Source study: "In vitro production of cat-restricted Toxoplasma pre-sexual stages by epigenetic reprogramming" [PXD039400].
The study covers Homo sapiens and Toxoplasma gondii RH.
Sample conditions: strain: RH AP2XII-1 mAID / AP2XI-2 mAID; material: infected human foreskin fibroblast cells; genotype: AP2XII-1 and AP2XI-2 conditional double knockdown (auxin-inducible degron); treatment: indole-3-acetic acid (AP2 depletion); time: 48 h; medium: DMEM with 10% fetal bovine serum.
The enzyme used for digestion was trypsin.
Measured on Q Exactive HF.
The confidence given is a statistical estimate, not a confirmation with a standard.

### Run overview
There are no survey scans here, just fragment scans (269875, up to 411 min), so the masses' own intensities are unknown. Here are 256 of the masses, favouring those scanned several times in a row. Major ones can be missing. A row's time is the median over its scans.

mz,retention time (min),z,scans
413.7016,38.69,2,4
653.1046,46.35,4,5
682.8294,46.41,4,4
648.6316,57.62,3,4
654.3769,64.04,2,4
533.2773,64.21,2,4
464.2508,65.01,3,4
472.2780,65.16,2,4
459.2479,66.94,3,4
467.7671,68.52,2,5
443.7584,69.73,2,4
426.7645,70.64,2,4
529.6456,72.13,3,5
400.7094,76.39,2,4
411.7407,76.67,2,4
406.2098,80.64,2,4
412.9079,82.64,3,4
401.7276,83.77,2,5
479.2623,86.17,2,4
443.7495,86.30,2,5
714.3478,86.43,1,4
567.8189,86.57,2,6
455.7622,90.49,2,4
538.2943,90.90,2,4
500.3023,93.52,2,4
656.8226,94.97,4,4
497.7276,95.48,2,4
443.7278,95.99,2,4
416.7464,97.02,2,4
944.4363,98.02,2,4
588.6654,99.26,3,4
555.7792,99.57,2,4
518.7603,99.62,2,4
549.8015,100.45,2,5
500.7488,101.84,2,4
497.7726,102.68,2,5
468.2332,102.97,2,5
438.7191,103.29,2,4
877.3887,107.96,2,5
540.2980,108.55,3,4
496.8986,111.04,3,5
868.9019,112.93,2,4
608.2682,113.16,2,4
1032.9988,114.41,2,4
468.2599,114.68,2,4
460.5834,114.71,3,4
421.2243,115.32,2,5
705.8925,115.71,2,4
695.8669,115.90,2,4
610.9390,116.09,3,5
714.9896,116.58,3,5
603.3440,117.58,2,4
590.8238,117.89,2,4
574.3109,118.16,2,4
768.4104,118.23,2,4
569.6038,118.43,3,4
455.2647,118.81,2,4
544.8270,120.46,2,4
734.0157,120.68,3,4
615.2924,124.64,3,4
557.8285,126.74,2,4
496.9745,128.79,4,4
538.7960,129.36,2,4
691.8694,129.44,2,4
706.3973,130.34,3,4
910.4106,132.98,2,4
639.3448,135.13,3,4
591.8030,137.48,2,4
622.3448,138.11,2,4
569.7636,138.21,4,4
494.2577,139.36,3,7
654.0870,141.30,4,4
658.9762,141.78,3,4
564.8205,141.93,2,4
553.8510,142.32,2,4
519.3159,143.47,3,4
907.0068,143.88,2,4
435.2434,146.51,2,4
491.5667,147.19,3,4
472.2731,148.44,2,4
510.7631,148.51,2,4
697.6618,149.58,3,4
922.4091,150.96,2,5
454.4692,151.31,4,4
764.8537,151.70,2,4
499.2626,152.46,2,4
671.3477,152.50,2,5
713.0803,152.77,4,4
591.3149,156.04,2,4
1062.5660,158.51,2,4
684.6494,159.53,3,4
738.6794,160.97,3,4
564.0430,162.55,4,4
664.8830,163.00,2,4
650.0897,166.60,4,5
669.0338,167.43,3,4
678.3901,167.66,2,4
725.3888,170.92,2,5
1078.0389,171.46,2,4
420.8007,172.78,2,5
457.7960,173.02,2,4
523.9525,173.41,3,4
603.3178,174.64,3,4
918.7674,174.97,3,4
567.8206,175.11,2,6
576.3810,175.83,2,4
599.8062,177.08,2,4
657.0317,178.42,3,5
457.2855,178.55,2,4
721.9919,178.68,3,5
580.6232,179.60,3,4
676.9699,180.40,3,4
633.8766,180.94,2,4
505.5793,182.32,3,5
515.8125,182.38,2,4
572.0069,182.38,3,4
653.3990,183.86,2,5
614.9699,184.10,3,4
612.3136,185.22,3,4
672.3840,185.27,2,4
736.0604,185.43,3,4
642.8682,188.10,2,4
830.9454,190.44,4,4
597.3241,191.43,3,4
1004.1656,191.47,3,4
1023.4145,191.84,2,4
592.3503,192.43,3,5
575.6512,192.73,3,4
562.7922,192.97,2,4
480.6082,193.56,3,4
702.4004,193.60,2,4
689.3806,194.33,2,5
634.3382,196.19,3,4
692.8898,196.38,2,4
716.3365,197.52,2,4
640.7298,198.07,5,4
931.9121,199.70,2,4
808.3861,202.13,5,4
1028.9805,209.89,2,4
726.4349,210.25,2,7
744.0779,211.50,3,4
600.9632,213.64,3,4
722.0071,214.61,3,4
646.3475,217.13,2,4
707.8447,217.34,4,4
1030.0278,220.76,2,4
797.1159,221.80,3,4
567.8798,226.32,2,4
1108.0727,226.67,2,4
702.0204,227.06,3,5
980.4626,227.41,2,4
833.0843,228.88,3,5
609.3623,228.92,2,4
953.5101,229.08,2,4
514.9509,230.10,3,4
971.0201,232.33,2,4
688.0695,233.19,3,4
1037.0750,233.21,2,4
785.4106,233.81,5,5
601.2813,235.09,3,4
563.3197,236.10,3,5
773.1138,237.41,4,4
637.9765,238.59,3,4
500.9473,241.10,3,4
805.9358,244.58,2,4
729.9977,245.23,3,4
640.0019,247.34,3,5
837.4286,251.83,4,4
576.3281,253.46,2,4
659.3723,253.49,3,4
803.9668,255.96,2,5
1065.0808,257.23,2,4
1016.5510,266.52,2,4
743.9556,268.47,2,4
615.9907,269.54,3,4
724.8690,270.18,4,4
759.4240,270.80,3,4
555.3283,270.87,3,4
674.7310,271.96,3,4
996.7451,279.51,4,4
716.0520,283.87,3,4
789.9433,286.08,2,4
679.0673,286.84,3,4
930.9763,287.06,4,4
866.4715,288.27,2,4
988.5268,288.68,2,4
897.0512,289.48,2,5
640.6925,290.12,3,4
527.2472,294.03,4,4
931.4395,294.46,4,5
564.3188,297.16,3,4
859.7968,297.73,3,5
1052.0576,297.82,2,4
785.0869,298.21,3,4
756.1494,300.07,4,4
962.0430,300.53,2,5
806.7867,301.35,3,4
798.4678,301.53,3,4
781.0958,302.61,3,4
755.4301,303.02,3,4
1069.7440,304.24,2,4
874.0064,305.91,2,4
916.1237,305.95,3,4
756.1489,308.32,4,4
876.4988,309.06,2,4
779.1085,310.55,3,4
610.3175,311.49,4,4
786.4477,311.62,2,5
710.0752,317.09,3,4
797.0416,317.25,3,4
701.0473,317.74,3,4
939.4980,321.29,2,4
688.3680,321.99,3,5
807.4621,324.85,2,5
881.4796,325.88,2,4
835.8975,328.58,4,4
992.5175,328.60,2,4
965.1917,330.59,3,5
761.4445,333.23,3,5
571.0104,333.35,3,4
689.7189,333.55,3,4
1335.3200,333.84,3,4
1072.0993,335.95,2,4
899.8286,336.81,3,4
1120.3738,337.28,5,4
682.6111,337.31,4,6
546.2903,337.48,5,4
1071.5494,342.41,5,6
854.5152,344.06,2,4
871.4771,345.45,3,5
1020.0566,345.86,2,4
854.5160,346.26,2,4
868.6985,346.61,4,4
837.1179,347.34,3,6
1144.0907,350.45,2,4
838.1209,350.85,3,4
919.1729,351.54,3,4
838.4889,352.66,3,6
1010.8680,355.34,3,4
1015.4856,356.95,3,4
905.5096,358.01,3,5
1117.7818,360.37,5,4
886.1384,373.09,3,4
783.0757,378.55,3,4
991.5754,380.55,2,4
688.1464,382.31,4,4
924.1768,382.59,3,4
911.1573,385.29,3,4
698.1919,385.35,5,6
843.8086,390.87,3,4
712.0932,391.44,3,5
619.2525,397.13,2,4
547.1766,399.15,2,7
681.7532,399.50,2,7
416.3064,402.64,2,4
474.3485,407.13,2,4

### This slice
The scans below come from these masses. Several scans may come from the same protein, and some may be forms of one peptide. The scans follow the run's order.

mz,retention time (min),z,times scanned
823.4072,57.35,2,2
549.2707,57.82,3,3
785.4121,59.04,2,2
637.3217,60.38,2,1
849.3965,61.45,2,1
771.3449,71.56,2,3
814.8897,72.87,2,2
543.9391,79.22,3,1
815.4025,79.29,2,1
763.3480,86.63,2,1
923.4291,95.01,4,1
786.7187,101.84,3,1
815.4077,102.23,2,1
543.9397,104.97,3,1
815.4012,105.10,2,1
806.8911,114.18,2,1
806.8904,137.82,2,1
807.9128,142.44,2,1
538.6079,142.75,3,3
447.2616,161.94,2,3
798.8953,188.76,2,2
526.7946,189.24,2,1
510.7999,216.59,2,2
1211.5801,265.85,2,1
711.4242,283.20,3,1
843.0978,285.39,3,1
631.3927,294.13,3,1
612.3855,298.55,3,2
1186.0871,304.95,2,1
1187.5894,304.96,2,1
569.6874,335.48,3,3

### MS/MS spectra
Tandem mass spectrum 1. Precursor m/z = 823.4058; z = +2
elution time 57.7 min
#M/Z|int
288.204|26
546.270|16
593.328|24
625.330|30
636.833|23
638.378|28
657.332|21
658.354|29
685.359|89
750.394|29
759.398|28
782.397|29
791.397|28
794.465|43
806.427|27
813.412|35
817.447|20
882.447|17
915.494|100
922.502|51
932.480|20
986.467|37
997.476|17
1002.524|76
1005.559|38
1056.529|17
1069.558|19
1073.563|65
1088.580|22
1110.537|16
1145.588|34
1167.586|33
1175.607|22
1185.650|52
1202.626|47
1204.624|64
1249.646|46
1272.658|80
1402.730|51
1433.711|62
Best hit: QGFPM(ox)M(ox)QGVLVNHR (prob. 0.90)
Protein: 40S ribosomal protein S6 (BN1205_008650, B9PVR5, Toxoplasma gondii)
What each peak is:
638.378: y5
794.465: y7
1069.558: y9
657.332: y11^2
1005.559: y9-CH4SO
1249.646: y11-CH4SO
625.330: y11-CH4SO^2
791.397: precursor-CH4SO^2

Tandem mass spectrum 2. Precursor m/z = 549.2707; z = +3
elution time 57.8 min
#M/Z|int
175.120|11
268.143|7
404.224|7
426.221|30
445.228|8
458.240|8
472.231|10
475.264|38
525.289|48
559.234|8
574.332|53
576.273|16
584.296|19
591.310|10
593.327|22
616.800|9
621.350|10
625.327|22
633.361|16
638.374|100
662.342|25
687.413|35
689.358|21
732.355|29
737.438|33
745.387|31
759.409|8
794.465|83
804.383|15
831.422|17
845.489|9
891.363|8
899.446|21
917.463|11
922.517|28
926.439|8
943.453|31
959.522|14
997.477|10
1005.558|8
Best hit: QGFPM(ox)M(ox)QGVLVNHR (prob. 0.99)
Protein: 40S ribosomal protein S6 (BN1205_008650, B9PVR5, Toxoplasma gondii)
What each peak is:
175.120: y1
426.221: y3
525.289: y4
638.374: y5
737.438: y6
794.465: y7
922.517: y8
621.350: y5-NH3
1005.558: y9-CH4SO
559.234: b5-H2O

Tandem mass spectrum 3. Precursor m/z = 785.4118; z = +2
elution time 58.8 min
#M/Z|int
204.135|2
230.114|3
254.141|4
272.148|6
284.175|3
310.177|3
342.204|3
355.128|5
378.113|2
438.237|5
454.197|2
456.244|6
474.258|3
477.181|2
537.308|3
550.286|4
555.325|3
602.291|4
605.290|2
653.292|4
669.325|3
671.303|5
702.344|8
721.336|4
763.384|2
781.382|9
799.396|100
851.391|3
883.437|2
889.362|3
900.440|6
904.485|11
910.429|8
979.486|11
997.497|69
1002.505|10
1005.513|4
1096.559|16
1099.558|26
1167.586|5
Best hit: TTSLAVPTPPSQNEK (prob. 0.99)
Protein: Transmembrane protein (TGVEG_230480, B6KJD6, Toxoplasma gondii)
What each peak is:
605.290: y5
702.344: y6
799.396: y7
900.440: y8
997.497: y9
1096.559: y10
1167.586: y11
474.258: b5
781.382: y7-H2O
979.486: y9-H2O
456.244: b5-H2O
653.292: int PPSQNE

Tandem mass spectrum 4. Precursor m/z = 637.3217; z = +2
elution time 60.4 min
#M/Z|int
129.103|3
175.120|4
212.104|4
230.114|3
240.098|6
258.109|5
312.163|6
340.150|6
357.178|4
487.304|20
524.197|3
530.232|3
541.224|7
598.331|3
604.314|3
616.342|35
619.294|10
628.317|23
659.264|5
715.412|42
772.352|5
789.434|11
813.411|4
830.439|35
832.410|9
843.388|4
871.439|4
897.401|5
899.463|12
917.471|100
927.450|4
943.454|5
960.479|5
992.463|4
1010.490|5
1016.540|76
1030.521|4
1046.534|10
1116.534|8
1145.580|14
Best hit: QEVSDVEGALAR (prob. 0.99)
Protein: Transmembrane protein (TGRH88_001340, A0A7J6KEW0, Toxoplasma gondii)
What each peak is:
175.120: y1
487.304: y5
616.342: y6
715.412: y7
830.439: y8
917.471: y9
1016.540: y10
1145.580: y11
258.109: b2
357.178: b3
598.331: y6-H2O
813.411: y8-NH3
899.463: y9-H2O
240.098: b2-H2O
340.150: b3-NH3
541.224: b5-H2O
897.401: b9-H2O
1010.490: b10-H2O
230.114: a2
628.317: precursor-H2O^2

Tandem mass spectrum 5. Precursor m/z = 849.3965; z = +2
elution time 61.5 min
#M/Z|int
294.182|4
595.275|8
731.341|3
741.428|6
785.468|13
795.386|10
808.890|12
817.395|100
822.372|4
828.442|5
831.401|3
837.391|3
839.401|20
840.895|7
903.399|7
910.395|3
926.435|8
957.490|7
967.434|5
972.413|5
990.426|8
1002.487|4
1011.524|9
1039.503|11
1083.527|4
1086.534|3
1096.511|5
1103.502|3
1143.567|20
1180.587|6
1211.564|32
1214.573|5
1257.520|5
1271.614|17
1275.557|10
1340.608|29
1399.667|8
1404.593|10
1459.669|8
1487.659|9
Best hit: RM(ox)GAEVAGDSIGDEFK (prob. 0.90)
Protein: 40S ribosomal protein S6 (BN1205_008650, B9PVR5, Toxoplasma gondii)
What each peak is:
294.182: y2
595.275: y5
795.386: y7
967.434: y9
731.341: b7
903.399: b9
990.426: b10
1103.502: b11
1275.557: b13
1404.593: b14
839.401: b9-CH4SO
926.435: b10-CH4SO
972.413: b10-H2O
1211.564: b13-CH4SO
1340.608: b14-CH4SO
817.395: precursor-CH4SO^2
840.895: precursor-NH3^2
Likely interfering peptide: GLGAGAGAGEESPATSLPR (2+, m/z 849.43): y7 741.428, y9 957.490, y10 1086.534, y11 1143.567, y13 1271.614, y15 1399.667

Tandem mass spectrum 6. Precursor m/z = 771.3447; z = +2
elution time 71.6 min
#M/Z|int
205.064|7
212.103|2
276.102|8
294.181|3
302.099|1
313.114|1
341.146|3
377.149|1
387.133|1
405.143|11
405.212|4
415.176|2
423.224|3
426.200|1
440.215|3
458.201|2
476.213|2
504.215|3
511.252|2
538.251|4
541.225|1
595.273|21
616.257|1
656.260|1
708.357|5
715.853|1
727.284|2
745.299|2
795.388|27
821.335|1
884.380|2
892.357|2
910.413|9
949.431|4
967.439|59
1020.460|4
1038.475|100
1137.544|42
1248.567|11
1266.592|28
Compared with scan 5, this peptide measures about 156.10 Da lighter. The peaks in common include that scan's y2, y5, y7 and y9.
Best hit: M(ox)GAEVAGDSIGDEFK (prob. 0.99)
Protein: 40S ribosomal protein S6 (BN1205_008650, B9PVR5, Toxoplasma gondii)
What each peak is:
294.181: y2
423.224: y3
538.251: y4
595.273: y5
708.357: y6
795.388: y7
910.413: y8
967.439: y9
1038.475: y10
1137.544: y11
1266.592: y12
205.064: b2
276.102: b3
405.143: b4
504.215: b5
405.212: y3-H2O
949.431: y9-H2O
1020.460: y10-H2O
1248.567: y12-H2O
212.103: b3-CH4SO
341.146: b4-CH4SO
387.133: b4-H2O
440.215: b5-CH4SO
511.252: b6-CH4SO
377.149: a4
302.099: int GDE

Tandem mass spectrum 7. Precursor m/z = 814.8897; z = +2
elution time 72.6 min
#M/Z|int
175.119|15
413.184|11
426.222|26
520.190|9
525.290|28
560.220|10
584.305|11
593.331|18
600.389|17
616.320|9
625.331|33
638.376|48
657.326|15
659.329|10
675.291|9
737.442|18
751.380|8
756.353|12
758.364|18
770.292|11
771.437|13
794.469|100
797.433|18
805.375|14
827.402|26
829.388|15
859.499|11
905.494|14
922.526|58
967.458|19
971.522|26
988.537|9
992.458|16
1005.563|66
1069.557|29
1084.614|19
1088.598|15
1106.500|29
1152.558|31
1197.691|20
Relative to scan 2, this peptide measures about 17.03 Da lighter. The peaks in common include that scan's y1, y3, y4, y5, y6, y7 and y8.
Best hit: (pyro)-QGFPM(ox)M(ox)QGVLVNHR (prob. 0.99)
Protein: 40S ribosomal protein S6 (BN1205_008650, B9PVR5, Toxoplasma gondii)
What each peak is:
175.119: y1
426.222: y3
525.290: y4
638.376: y5
737.442: y6
794.469: y7
922.526: y8
1069.557: y9
657.326: y11^2
413.184: b4
560.220: b5
905.494: y8-NH3
1005.563: y9-CH4SO
625.331: y11-CH4SO^2
520.190: int PM(ox)M(ox)Q

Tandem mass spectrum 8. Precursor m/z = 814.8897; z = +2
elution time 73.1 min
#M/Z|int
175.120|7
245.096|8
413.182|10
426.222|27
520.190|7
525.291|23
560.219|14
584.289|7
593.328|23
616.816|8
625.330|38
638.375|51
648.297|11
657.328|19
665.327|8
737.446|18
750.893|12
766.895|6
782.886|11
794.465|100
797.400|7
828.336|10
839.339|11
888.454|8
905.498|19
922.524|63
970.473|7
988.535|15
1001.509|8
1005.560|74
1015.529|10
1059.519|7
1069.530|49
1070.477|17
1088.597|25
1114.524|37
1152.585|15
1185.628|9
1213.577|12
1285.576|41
Same precursor as scan 7. Recurring here: scan 7's y1, y3, y4, y5, y6, y7, y8 and y11^2.
Best hit: (pyro)-QGFPM(ox)M(ox)QGVLVNHR (prob. 0.99)
Protein: 40S ribosomal protein S6 (BN1205_008650, B9PVR5, Toxoplasma gondii)
What each peak is:
175.120: y1
426.222: y3
525.291: y4
638.375: y5
737.446: y6
794.465: y7
922.524: y8
657.328: y11^2
413.182: b4
560.219: b5
905.498: y8-NH3
1005.560: y9-CH4SO
625.330: y11-CH4SO^2
828.336: b8-CH4SO
782.886: precursor-CH4SO^2
245.096: int PM(ox)
520.190: int PM(ox)M(ox)Q

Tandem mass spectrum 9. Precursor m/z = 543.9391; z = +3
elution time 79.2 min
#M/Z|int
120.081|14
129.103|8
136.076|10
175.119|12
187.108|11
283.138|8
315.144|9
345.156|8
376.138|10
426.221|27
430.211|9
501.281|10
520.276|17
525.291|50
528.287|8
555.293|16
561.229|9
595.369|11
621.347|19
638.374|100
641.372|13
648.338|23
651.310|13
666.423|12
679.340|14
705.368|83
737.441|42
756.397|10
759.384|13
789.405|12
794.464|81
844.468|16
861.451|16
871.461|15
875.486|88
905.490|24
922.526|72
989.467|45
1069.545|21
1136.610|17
Against scan 2, this peptide measures about 15.99 Da lighter. The peaks in common include scan 2's y1, y3, y4, y5, y6, y7 and y8.
Best hit: QGFPMM(ox)QGVLVNHR (prob. 0.75); or QGFPM(ox)MQGVLVNHR (prob. 0.20)
The peaks do not settle the modification site.
Protein: 40S ribosomal protein S6 (BN1205_008650, B9PVR5, Toxoplasma gondii)
What each peak is (top candidate):
175.119: y1
426.221: y3
525.291: y4
638.374: y5
737.441: y6
794.464: y7
922.526: y8
430.211: b4
621.347: y5-NH3
905.490: y8-NH3
315.144: b3-H2O
376.138: int PMM(ox)
120.081: F immonium

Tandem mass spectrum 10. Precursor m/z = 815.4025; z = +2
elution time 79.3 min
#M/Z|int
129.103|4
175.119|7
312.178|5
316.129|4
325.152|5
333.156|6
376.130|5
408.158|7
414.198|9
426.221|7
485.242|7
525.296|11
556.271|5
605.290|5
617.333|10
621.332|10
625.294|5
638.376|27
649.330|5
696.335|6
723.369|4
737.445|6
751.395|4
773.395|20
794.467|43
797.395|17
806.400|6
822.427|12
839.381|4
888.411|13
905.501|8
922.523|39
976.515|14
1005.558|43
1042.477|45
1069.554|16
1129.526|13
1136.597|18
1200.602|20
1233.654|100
Compared with scan 2, the neutral mass is about 16.00 Da lighter. Recurring here: scan 2's y1, y3, y4, y5, y6, y7 and y8.
Best hit: QGFPMM(ox)QGVLVNHR (prob. 0.95)
Protein: 40S ribosomal protein S6 (BN1205_008650, B9PVR5, Toxoplasma gondii)
What each peak is:
175.119: y1
312.178: y2
426.221: y3
525.296: y4
638.376: y5
737.445: y6
794.467: y7
922.523: y8
1069.554: y9
1200.602: y10
649.330: y11^2
333.156: b3
905.501: y8-NH3
1005.558: y9-CH4SO
1136.597: y10-CH4SO
1233.654: y11-CH4SO
617.333: y11-CH4SO^2
316.129: b3-NH3
806.400: precursor-H2O^2

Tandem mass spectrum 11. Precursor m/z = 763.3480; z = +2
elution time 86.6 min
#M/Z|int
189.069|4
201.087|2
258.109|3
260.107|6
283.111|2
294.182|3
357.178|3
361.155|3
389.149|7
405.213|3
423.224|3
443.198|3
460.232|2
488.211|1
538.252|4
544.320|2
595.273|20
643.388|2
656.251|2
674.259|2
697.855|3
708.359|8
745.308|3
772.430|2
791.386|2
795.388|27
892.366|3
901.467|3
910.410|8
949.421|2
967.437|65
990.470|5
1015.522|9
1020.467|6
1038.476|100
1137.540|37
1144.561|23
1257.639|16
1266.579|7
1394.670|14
Against scan 6, the neutral mass is about 15.99 Da lighter. The peaks in common include scan 6's y5, y6, y7, y8, y9, y10, y11 and y12. Shifted by that mass: scan 6's b2 to 189.069, b3 to 260.107, b4 to 389.149.
Best hit: MGAEVAGDSIGDEFK (prob. 0.99)
Protein: 40S ribosomal protein S6 (BN1205_008650, B9PVR5, Toxoplasma gondii)
What each peak is:
294.182: y2
423.224: y3
538.252: y4
595.273: y5
708.359: y6
795.388: y7
910.410: y8
967.437: y9
1038.476: y10
1137.540: y11
1266.579: y12
189.069: b2
260.107: b3
389.149: b4
405.213: y3-H2O
949.421: y9-H2O
1020.467: y10-H2O
361.155: a4
201.087: int AE
258.109: int GAE
357.178: int GAEV
Likely interfering peptide: M(ox)YGGLGDGEHLENEEVQIAGR (3+, m/z 764.02): y5 544.320, y6 643.388, y7 772.430, y9 1015.522, y10 1144.561, y11 1257.639

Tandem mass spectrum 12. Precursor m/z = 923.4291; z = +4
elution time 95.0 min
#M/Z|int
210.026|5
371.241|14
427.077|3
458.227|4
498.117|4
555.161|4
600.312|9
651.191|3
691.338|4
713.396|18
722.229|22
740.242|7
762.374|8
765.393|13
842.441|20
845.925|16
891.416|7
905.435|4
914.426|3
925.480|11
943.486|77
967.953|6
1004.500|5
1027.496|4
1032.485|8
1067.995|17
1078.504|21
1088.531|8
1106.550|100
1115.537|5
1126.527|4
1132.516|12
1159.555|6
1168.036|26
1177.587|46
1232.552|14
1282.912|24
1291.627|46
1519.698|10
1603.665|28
Best hit: SPSVSPVGTANETEAEAEEDTREKGDLEAATDSAAR (prob. 0.90)
Protein: Transmembrane protein (TGRH88_001340, A0A7J6KEW0, Toxoplasma gondii)
What each peak is:
691.338: y7
762.374: y8
891.416: y9
1004.500: y10
845.925: y16^2
967.953: y18^2
1032.485: y19^2
1067.995: y20^2
1132.516: y21^2
1168.036: y22^2
1232.552: y23^2
1078.504: y31^3
458.227: b5
1126.527: b12

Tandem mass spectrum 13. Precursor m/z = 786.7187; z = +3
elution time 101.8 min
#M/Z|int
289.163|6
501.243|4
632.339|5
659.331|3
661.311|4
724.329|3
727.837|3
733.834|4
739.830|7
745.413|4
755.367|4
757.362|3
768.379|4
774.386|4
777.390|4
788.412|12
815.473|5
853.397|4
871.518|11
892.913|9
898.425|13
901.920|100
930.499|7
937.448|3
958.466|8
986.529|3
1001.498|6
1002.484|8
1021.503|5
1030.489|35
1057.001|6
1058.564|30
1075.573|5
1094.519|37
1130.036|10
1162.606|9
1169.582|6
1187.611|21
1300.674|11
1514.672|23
Best hit: VAGAGSLPQVASFEEEREPDNR (prob. 0.90)
Protein: Transmembrane protein (TGRH88_001340, A0A7J6KEW0, Toxoplasma gondii)
What each peak is:
289.163: y2
501.243: y4
739.830: y12^2
853.397: y14^2
901.920: y15^2
958.466: y16^2
1030.489: y18^2
1094.519: y20^2
1130.036: y21^2
768.379: y6-H2O
892.913: y15-H2O^2
1057.001: y19-H2O^2
Likely interfering peptide: GLVLEGADVNALDKR (2+, m/z 785.44): y7 815.473, y8 930.499, y10 1058.564, y11 1187.611

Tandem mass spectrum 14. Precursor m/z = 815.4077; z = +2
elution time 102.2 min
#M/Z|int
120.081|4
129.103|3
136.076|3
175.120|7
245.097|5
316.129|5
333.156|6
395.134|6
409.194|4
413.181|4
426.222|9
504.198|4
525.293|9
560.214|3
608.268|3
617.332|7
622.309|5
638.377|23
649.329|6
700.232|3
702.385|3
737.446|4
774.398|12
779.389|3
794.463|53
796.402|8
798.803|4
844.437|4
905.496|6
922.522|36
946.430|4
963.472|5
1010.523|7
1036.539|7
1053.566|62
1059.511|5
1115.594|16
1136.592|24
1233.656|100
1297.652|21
Same precursor as scan 10, but 23 min later. A modification may sit on another residue here, which would move the fragments between the two sites. The peaks in common include that scan's y1, y3, y4, y5, y6, y7, y8 and y11^2.
Best hit: QGFPM(ox)MQGVLVNHR (prob. 0.99)
Protein: 40S ribosomal protein S6 (BN1205_008650, B9PVR5, Toxoplasma gondii)
What each peak is:
175.120: y1
426.222: y3
525.293: y4
638.377: y5
737.446: y6
794.463: y7
922.522: y8
1053.566: y9
1297.652: y11
649.329: y11^2
333.156: b3
409.194: y3-NH3
905.496: y8-NH3
1036.539: y9-NH3
1233.656: y11-CH4SO
617.332: y11-CH4SO^2
316.129: b3-NH3
413.181: b4-NH3
560.214: b5-NH3
245.097: int PM(ox)
504.198: int PM(ox)MQ
120.081: F immonium

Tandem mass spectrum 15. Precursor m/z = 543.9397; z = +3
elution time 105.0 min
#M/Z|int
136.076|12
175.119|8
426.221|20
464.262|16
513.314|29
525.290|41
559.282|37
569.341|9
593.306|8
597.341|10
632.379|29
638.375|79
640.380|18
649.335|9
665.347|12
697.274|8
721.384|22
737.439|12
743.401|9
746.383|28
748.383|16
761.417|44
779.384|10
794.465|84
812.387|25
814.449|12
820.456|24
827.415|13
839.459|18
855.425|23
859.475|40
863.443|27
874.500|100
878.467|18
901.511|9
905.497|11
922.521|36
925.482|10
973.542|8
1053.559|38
Same neutral mass as scan 14, in a different charge state, but 3 min later. Recurring here: scan 14's y3, y4, y5, y6, y7, y8, y9 and y11^2.
Best hit: QGFPM(ox)MQGVLVNHR (prob. 0.90); or QGFPMM(ox)QGVLVNHR (prob. 0.10)
The peaks do not settle the modification site.
Protein: 40S ribosomal protein S6 (BN1205_008650, B9PVR5, Toxoplasma gondii)
What each peak is (top candidate):
175.119: y1
426.221: y3
525.290: y4
638.375: y5
737.439: y6
794.465: y7
922.521: y8
1053.559: y9
649.335: y11^2
905.497: y8-NH3
464.262: int LVNH

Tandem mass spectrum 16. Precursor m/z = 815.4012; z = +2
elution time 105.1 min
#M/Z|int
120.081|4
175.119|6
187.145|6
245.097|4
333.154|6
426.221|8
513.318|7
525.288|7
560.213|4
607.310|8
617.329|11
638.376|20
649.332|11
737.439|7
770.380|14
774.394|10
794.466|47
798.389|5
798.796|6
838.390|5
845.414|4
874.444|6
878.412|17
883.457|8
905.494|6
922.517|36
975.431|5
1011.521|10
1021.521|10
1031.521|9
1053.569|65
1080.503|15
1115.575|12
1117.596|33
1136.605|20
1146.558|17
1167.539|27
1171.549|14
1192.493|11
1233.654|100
Same precursor as scan 10, but 26 min later. A modification may sit on another residue here, which would move the fragments between the two sites. Shared peaks include that scan's y1, y3, y4, y5, y6, y7, y8 and y11^2.
Best hit: QGFPM(ox)MQGVLVNHR (prob. 0.90)
Protein: 40S ribosomal protein S6 (BN1205_008650, B9PVR5, Toxoplasma gondii)
What each peak is:
175.119: y1
426.221: y3
525.288: y4
638.376: y5
737.439: y6
794.466: y7
922.517: y8
1053.569: y9
649.332: y11^2
333.154: b3
905.494: y8-NH3
1136.605: y10-CH4SO
1233.654: y11-CH4SO
617.329: y11-CH4SO^2
560.213: b5-NH3
120.081: F immonium
Likely interfering peptide: TIDGSM(ox)QLYSMELK (2+, m/z 816.39): y5 607.310, y6 770.380, y7 883.457, y8 1011.521

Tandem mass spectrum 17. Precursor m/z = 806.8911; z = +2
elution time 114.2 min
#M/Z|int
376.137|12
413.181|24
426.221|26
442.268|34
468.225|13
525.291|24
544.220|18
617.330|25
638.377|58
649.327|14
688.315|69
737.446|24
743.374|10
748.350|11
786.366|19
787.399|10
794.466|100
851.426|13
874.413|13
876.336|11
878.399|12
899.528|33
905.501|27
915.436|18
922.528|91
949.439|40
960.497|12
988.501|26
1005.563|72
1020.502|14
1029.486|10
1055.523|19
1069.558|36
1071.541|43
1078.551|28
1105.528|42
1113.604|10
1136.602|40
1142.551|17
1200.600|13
Against scan 7, this peptide measures about 16.00 Da lighter. Shared peaks include scan 7's b4, y3, y4, y5, y6, y7, y8 and y9. Moved by the same mass, divided by the ion's charge: that scan's b5 to 544.220, y11^2 to 649.327.
Best hit: (pyro)-QGFPMM(ox)QGVLVNHR (prob. 0.95)
Protein: 40S ribosomal protein S6 (BN1205_008650, B9PVR5, Toxoplasma gondii)
What each peak is:
426.221: y3
525.291: y4
638.377: y5
737.446: y6
794.466: y7
922.528: y8
1069.558: y9
1200.600: y10
649.327: y11^2
413.181: b4
544.220: b5
876.336: b8
905.501: y8-NH3
1005.563: y9-CH4SO
1136.602: y10-CH4SO
617.330: y11-CH4SO^2
376.137: int PMM(ox)

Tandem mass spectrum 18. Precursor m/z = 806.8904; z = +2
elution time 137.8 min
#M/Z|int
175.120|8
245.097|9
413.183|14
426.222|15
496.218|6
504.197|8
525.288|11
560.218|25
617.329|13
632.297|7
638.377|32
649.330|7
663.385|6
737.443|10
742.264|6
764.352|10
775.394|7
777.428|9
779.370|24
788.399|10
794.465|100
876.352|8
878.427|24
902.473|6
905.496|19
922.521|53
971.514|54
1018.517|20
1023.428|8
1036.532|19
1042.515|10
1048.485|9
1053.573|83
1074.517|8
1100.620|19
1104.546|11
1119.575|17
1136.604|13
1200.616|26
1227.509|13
Same precursor as scan 17, but 24 min later. A modification may sit on another residue here, which would move the fragments between the two sites. The peaks in common include scan 17's b4, y3, y4, y5, y6, y7, y8 and y11^2.
Best hit: (pyro)-QGFPM(ox)MQGVLVNHR (prob. 0.99)
Protein: 40S ribosomal protein S6 (BN1205_008650, B9PVR5, Toxoplasma gondii)
What each peak is:
175.120: y1
426.222: y3
525.288: y4
638.377: y5
737.443: y6
794.465: y7
922.521: y8
1053.573: y9
649.330: y11^2
413.183: b4
560.218: b5
905.496: y8-NH3
1036.532: y9-NH3
1136.604: y10-CH4SO
617.329: y11-CH4SO^2
496.218: b5-CH4SO
245.097: int PM(ox)
504.197: int PM(ox)MQ

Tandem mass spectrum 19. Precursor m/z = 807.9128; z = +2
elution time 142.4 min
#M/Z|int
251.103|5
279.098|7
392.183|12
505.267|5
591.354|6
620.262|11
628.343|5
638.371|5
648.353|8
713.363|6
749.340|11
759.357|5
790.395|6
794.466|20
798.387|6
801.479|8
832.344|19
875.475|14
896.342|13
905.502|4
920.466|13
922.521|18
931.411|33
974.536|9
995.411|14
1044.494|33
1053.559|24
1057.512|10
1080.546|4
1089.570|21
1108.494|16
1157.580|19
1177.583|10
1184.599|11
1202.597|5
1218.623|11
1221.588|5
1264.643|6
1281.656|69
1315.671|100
Best hit: QGFPMMQGVLVNHR at M+1 (prob. 0.90)
Protein: 40S ribosomal protein S6 (BN1205_008650, B9PVR5, Toxoplasma gondii)
What each peak is:
638.371: y5
794.466: y7
922.521: y8
1053.559: y9
1184.599: y10
1281.656: y11
905.502: y8-NH3

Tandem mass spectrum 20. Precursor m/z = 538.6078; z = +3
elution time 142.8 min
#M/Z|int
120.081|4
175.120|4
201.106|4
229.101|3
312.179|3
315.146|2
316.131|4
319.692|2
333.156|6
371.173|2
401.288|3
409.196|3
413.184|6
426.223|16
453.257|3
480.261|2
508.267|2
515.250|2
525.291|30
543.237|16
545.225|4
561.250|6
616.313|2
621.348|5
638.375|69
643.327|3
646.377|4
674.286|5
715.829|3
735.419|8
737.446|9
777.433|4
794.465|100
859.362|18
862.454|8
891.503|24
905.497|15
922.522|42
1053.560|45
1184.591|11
Relative to scan 16, the neutral mass is about 15.99 Da lighter. Recurring here: that scan's y1, y3, y4, y5, y6, y7, y8 and y9.
Best hit: QGFPMMQGVLVNHR (prob. 0.99)
Protein: 40S ribosomal protein S6 (BN1205_008650, B9PVR5, Toxoplasma gondii)
What each peak is:
175.120: y1
312.179: y2
426.223: y3
525.291: y4
638.375: y5
319.692: y5^2
737.446: y6
794.465: y7
922.522: y8
1053.560: y9
333.156: b3
561.250: b5
409.196: y3-NH3
508.267: y4-NH3
621.348: y5-NH3
777.433: y7-NH3
905.497: y8-NH3
453.257: y8-NH3^2
315.146: b3-H2O
316.131: b3-NH3
413.184: b4-NH3
543.237: b5-H2O
674.286: b6-H2O
859.362: b8-H2O
201.106: int PM-CO
229.101: int PM
545.225: int PMMQG
120.081: F immonium

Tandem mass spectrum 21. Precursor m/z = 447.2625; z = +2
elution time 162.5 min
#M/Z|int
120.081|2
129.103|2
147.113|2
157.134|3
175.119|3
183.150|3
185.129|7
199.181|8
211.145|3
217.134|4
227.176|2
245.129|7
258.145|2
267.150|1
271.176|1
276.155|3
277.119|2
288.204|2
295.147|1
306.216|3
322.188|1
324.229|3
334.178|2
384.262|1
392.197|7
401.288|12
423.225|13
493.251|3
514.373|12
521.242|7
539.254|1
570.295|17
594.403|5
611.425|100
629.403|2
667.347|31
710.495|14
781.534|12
Best hit: LLPFFEK (prob. 0.99)
Protein: 40S ribosomal protein S6 (BN1205_008650, B9PVR5, Toxoplasma gondii)
What each peak is:
147.113: y1
276.155: y2
423.225: y3
570.295: y4
667.347: y5
334.178: y5^2
227.176: b2
324.229: b3
129.103: y1-H2O
258.145: y2-H2O
306.216: b3-H2O
199.181: a2
392.197: int PFF
521.242: int PFFE
120.081: F immonium

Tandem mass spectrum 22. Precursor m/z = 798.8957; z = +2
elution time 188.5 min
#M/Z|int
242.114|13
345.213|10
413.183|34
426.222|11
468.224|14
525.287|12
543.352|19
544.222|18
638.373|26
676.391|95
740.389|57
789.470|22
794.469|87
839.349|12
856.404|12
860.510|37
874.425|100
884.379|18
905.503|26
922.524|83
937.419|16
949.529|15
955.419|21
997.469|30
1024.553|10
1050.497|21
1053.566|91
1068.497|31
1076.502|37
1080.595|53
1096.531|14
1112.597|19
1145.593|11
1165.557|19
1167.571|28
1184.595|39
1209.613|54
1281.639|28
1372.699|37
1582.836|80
Compared with scan 18, the neutral mass is about 15.99 Da lighter. Recurring here: that scan's b4, y3, y4, y5, y7, y8 and y9. Moved by the same mass: that scan's b5 to 544.222.
Best hit: (pyro)-QGFPMMQGVLVNHR (prob. 0.99)
Protein: 40S ribosomal protein S6 (BN1205_008650, B9PVR5, Toxoplasma gondii)
What each peak is:
426.222: y3
525.287: y4
638.373: y5
794.469: y7
922.524: y8
1053.566: y9
1184.595: y10
413.183: b4
544.222: b5
905.503: y8-NH3
1167.571: y10-NH3

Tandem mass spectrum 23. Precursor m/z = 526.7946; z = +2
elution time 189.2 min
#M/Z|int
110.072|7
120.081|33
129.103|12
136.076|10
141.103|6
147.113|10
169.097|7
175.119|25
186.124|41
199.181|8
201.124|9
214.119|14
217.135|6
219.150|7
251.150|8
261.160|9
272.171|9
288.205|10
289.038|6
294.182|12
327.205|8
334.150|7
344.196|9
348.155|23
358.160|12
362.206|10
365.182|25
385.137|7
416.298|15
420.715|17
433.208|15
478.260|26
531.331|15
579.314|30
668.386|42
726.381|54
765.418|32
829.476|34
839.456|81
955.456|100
Best hit: NVLFTLW(diox)K (prob. 0.90)
Protein: Transmembrane protein (TGRH88_001340, A0A7J6KEW0, Toxoplasma gondii)
What each peak is:
147.113: y1
365.182: y2
478.260: y3
579.314: y4
726.381: y5
839.456: y6
214.119: b2
327.205: b3
129.103: y1-H2O
348.155: y2-NH3
186.124: a2
261.160: int LF
344.196: int LFT-H2O
362.206: int LFT
433.208: int TLW(diox)
120.081: F immonium

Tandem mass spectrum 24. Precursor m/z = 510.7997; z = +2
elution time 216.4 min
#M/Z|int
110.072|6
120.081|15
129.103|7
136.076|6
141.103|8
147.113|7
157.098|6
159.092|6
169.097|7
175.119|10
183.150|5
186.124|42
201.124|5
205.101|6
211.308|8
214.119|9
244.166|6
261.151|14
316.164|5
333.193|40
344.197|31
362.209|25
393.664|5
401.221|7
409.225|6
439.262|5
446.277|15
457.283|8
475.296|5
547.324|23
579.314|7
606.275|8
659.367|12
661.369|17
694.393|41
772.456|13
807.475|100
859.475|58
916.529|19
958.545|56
Relative to scan 23, this peptide measures about 31.99 Da lighter. Shared peaks include that scan's b2 and y1. Moved by the same mass: scan 23's y2 to 333.193, y3 to 446.277, y4 to 547.324, y5 to 694.393, y6 to 807.475.
Best hit: NVLFTLWK (prob. 0.99)
Protein: Transmembrane protein (TGRH88_001340, A0A7J6KEW0, Toxoplasma gondii)
What each peak is:
147.113: y1
333.193: y2
446.277: y3
547.324: y4
694.393: y5
807.475: y6
214.119: b2
129.103: y1-H2O
316.164: y2-NH3
186.124: a2
344.197: int LFT-H2O
362.209: int LFT
401.221: int TLW
120.081: F immonium
159.092: W immonium

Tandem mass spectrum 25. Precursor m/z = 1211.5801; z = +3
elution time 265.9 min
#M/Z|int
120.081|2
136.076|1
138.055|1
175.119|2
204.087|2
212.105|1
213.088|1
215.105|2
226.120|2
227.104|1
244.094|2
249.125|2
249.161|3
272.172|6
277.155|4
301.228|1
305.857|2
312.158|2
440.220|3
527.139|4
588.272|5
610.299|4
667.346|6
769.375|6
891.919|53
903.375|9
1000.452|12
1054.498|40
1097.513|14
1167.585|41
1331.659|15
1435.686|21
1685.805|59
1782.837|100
Best hit: not identified

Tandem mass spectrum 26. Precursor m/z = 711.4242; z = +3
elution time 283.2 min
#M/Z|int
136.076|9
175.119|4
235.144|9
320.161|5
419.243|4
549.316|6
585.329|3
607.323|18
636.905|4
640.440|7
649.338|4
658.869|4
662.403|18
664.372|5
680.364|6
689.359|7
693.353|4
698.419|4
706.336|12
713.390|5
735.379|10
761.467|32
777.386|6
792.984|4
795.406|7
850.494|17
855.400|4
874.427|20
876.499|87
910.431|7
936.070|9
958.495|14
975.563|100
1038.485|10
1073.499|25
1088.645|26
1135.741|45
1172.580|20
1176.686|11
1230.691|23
Best hit: VYGIDLAQHPTLALPLLVAK (prob. 0.90)
Protein: Transmembrane protein (TGRH88_001340, A0A7J6KEW0, Toxoplasma gondii)
What each peak is:
640.440: y6
1135.741: y11
636.905: y12^2
792.984: y15^2
850.494: y16^2
320.161: b3
235.144: a2
136.076: Y immonium
Likely interfering peptide: ASSSLVDVINFLR (2+, m/z 710.90): y1 175.119, y4 549.316, y6 761.467, y8 975.563, y9 1088.645

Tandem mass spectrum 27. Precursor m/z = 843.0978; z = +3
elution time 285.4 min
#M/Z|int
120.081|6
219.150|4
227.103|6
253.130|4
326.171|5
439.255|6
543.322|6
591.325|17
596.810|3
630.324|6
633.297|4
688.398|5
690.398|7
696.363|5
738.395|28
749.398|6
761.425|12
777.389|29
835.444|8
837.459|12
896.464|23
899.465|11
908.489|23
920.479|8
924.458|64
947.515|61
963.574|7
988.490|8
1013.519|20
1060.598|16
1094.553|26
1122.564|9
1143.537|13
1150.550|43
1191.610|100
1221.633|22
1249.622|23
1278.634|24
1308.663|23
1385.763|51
Best hit: RGESSLFFPEVSPGEAVFPFATR (prob. 0.99)
Protein: Transmembrane protein (TGRH88_001340, A0A7J6KEW0, Toxoplasma gondii)
What each peak is:
591.325: y5
738.395: y6
837.459: y7
908.489: y8
1094.553: y10
1191.610: y11
1278.634: y12
630.324: b6
777.389: b7
924.458: b8
1150.550: b10
1249.622: b11
749.398: a7
896.464: a8
1221.633: a11
227.103: int PE
326.171: int PEV
120.081: F immonium

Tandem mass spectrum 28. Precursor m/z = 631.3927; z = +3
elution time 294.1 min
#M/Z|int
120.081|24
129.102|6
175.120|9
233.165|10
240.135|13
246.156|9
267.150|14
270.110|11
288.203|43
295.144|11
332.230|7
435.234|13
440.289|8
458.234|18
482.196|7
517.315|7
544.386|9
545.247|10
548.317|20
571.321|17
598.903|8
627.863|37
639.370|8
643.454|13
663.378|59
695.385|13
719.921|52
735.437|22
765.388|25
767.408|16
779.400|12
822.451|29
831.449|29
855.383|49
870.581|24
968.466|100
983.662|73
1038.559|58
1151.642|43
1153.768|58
Best hit: GSIVGPDLAVLNLVLVK(cam)K (prob. 0.40); or another sequence or form (prob. 0.60)
Protein: 40S ribosomal protein S6 (BN1205_008650, B9PVR5, Toxoplasma gondii), if the peptide is right
What each peak is:
332.230: y2
544.386: y4
643.454: y5
870.581: y7
983.662: y8
1153.768: y10
129.102: y1-H2O
240.135: b3-H2O

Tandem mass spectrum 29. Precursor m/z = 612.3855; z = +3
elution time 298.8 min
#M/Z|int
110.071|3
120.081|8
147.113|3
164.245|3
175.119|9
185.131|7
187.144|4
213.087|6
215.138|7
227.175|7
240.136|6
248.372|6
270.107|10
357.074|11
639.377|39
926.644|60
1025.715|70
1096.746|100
Best hit: GSIVGPDLAVLNLVLVKK (prob. 0.60); or another sequence or form (prob. 0.40)
Protein: 40S ribosomal protein S6 (BN1205_008650, B9PVR5, Toxoplasma gondii), if the peptide is right
What each peak is:
147.113: y1
926.644: y8
1025.715: y9
1096.746: y10
240.136: b3-H2O
213.087: int PD
270.107: int GPD

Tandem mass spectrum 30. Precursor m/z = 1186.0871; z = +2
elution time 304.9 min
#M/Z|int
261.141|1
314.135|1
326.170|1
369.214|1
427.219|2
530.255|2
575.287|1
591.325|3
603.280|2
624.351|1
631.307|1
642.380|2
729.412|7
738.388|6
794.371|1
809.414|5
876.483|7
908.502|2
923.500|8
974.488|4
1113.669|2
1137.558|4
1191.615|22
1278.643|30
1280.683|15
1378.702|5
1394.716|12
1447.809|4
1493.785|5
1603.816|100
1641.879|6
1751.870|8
Relative to scan 27, this peptide measures about 156.11 Da lighter. The peaks in common include that scan's y5, y6, y8, y11 and y12.
Best hit: GESSLFFPEVSPGEAVFPFATR (prob. 0.90)
Protein: Transmembrane protein (TGRH88_001340, A0A7J6KEW0, Toxoplasma gondii)
What each peak is:
591.325: y5
738.388: y6
908.502: y8
1191.615: y11
1278.643: y12
1603.816: y15
631.307: y12-NH3^2
603.280: b6-H2O
326.170: int PEV

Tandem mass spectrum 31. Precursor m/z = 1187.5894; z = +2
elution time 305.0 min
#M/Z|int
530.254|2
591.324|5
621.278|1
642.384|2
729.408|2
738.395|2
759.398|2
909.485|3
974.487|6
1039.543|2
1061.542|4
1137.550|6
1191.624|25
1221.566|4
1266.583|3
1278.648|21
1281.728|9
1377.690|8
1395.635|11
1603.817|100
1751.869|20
Best hit: GESSLFFPEVSPGEAVFPFATR at M+3 (prob. 0.90)
Protein: Transmembrane protein (TGRH88_001340, A0A7J6KEW0, Toxoplasma gondii)
What each peak is:
591.324: y5
738.395: y6
1191.624: y11
1278.648: y12
1377.690: y13
1603.817: y15
621.278: b6

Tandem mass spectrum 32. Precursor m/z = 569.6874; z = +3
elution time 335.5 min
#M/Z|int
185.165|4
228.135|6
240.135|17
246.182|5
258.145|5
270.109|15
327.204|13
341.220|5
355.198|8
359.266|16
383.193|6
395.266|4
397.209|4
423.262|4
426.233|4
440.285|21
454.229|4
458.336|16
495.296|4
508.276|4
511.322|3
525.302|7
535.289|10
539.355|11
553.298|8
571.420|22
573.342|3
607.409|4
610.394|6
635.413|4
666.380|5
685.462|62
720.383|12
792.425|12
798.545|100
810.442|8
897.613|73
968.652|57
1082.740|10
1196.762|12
Best hit: GSIVGPDLAVLNLVLVK (prob. 0.99)
Protein: 40S ribosomal protein S6 (BN1205_008650, B9PVR5, Toxoplasma gondii)
What each peak is:
246.182: y2
359.266: y3
458.336: y4
571.420: y5
685.462: y6
798.545: y7
897.613: y8
968.652: y9
1196.762: y11
258.145: b3
810.442: b9
240.135: b3-H2O
792.425: b9-H2O
228.135: int LN
270.109: int GPD
327.204: int VLN
341.220: int LNL
383.193: int GPDL
397.209: int PDLA
440.285: int VLNL

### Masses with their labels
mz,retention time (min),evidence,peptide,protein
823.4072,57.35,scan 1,QGFPM(ox)M(ox)QGVLVNHR,40S ribosomal protein S6 (B9PVR5)
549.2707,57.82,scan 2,QGFPM(ox)M(ox)QGVLVNHR,40S ribosomal protein S6 (B9PVR5)
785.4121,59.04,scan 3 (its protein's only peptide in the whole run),TTSLAVPTPPSQNEK,Transmembrane protein (B6KJD6) (rests on one peptide)
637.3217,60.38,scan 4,QEVSDVEGALAR,Transmembrane protein (A0A7J6KEW0)
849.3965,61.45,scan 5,RM(ox)GAEVAGDSIGDEFK,40S ribosomal protein S6 (B9PVR5)
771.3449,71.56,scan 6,M(ox)GAEVAGDSIGDEFK,40S ribosomal protein S6 (B9PVR5)
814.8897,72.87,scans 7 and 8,(pyro)-QGFPM(ox)M(ox)QGVLVNHR,40S ribosomal protein S6 (B9PVR5)
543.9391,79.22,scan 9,QGFPMM(ox)QGVLVNHR (site uncertain),40S ribosomal protein S6 (B9PVR5)
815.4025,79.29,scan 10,QGFPMM(ox)QGVLVNHR,40S ribosomal protein S6 (B9PVR5)
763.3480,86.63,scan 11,MGAEVAGDSIGDEFK,40S ribosomal protein S6 (B9PVR5)
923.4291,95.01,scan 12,SPSVSPVGTANETEAEAEEDTREKGDLEAATDSAAR,Transmembrane protein (A0A7J6KEW0)
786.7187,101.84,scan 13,VAGAGSLPQVASFEEEREPDNR,Transmembrane protein (A0A7J6KEW0)
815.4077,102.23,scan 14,QGFPM(ox)MQGVLVNHR,40S ribosomal protein S6 (B9PVR5)
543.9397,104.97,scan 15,QGFPM(ox)MQGVLVNHR (site uncertain),40S ribosomal protein S6 (B9PVR5)
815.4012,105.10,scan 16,QGFPM(ox)MQGVLVNHR,40S ribosomal protein S6 (B9PVR5)
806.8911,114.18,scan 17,(pyro)-QGFPMM(ox)QGVLVNHR,40S ribosomal protein S6 (B9PVR5)
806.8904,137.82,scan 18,(pyro)-QGFPM(ox)MQGVLVNHR,40S ribosomal protein S6 (B9PVR5)
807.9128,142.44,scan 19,QGFPMMQGVLVNHR at M+1,40S ribosomal protein S6 (B9PVR5)
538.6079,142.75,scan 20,QGFPMMQGVLVNHR,40S ribosomal protein S6 (B9PVR5)
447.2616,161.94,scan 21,LLPFFEK,40S ribosomal protein S6 (B9PVR5)
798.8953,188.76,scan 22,(pyro)-QGFPMMQGVLVNHR,40S ribosomal protein S6 (B9PVR5)
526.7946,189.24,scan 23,NVLFTLW(diox)K,Transmembrane protein (A0A7J6KEW0)
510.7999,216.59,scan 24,NVLFTLWK,Transmembrane protein (A0A7J6KEW0)
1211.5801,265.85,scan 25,unlabelled,-
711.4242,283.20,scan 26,VYGIDLAQHPTLALPLLVAK,Transmembrane protein (A0A7J6KEW0)
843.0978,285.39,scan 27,RGESSLFFPEVSPGEAVFPFATR,Transmembrane protein (A0A7J6KEW0)
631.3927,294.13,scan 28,GSIVGPDLAVLNLVLVK(cam)K (only a guess),"40S ribosomal protein S6 (B9PVR5), if the peptide is right"
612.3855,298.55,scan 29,GSIVGPDLAVLNLVLVKK (uncertain),"40S ribosomal protein S6 (B9PVR5), if the peptide is right"
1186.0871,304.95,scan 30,GESSLFFPEVSPGEAVFPFATR,Transmembrane protein (A0A7J6KEW0)
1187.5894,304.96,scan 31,GESSLFFPEVSPGEAVFPFATR at M+3,Transmembrane protein (A0A7J6KEW0)
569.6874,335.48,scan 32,GSIVGPDLAVLNLVLVK,40S ribosomal protein S6 (B9PVR5)

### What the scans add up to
- Scans 1, 2, 5, 6, 7, 8, 9, 10, 11, 14, 15, 16, 17, 18, 19, 20, 21, 22 and 32: 5 peptides of 40S ribosomal protein S6 (BN1205_008650, B9PVR5, Toxoplasma gondii). These scans cover residues 24-46, 59-72 and 99-115 of its 256 residues. Scans 28 and 29 may belong here too.
- Scans 4, 12, 13, 23, 24, 26, 27, 30 and 31: 7 peptides of Transmembrane protein (TGRH88_001340, A0A7J6KEW0, Toxoplasma gondii). These scans cover residues 655-677, 1007-1014, 1028-1049, 1051-1086, 1121-1140 and 1175-1186 of its 1468 residues.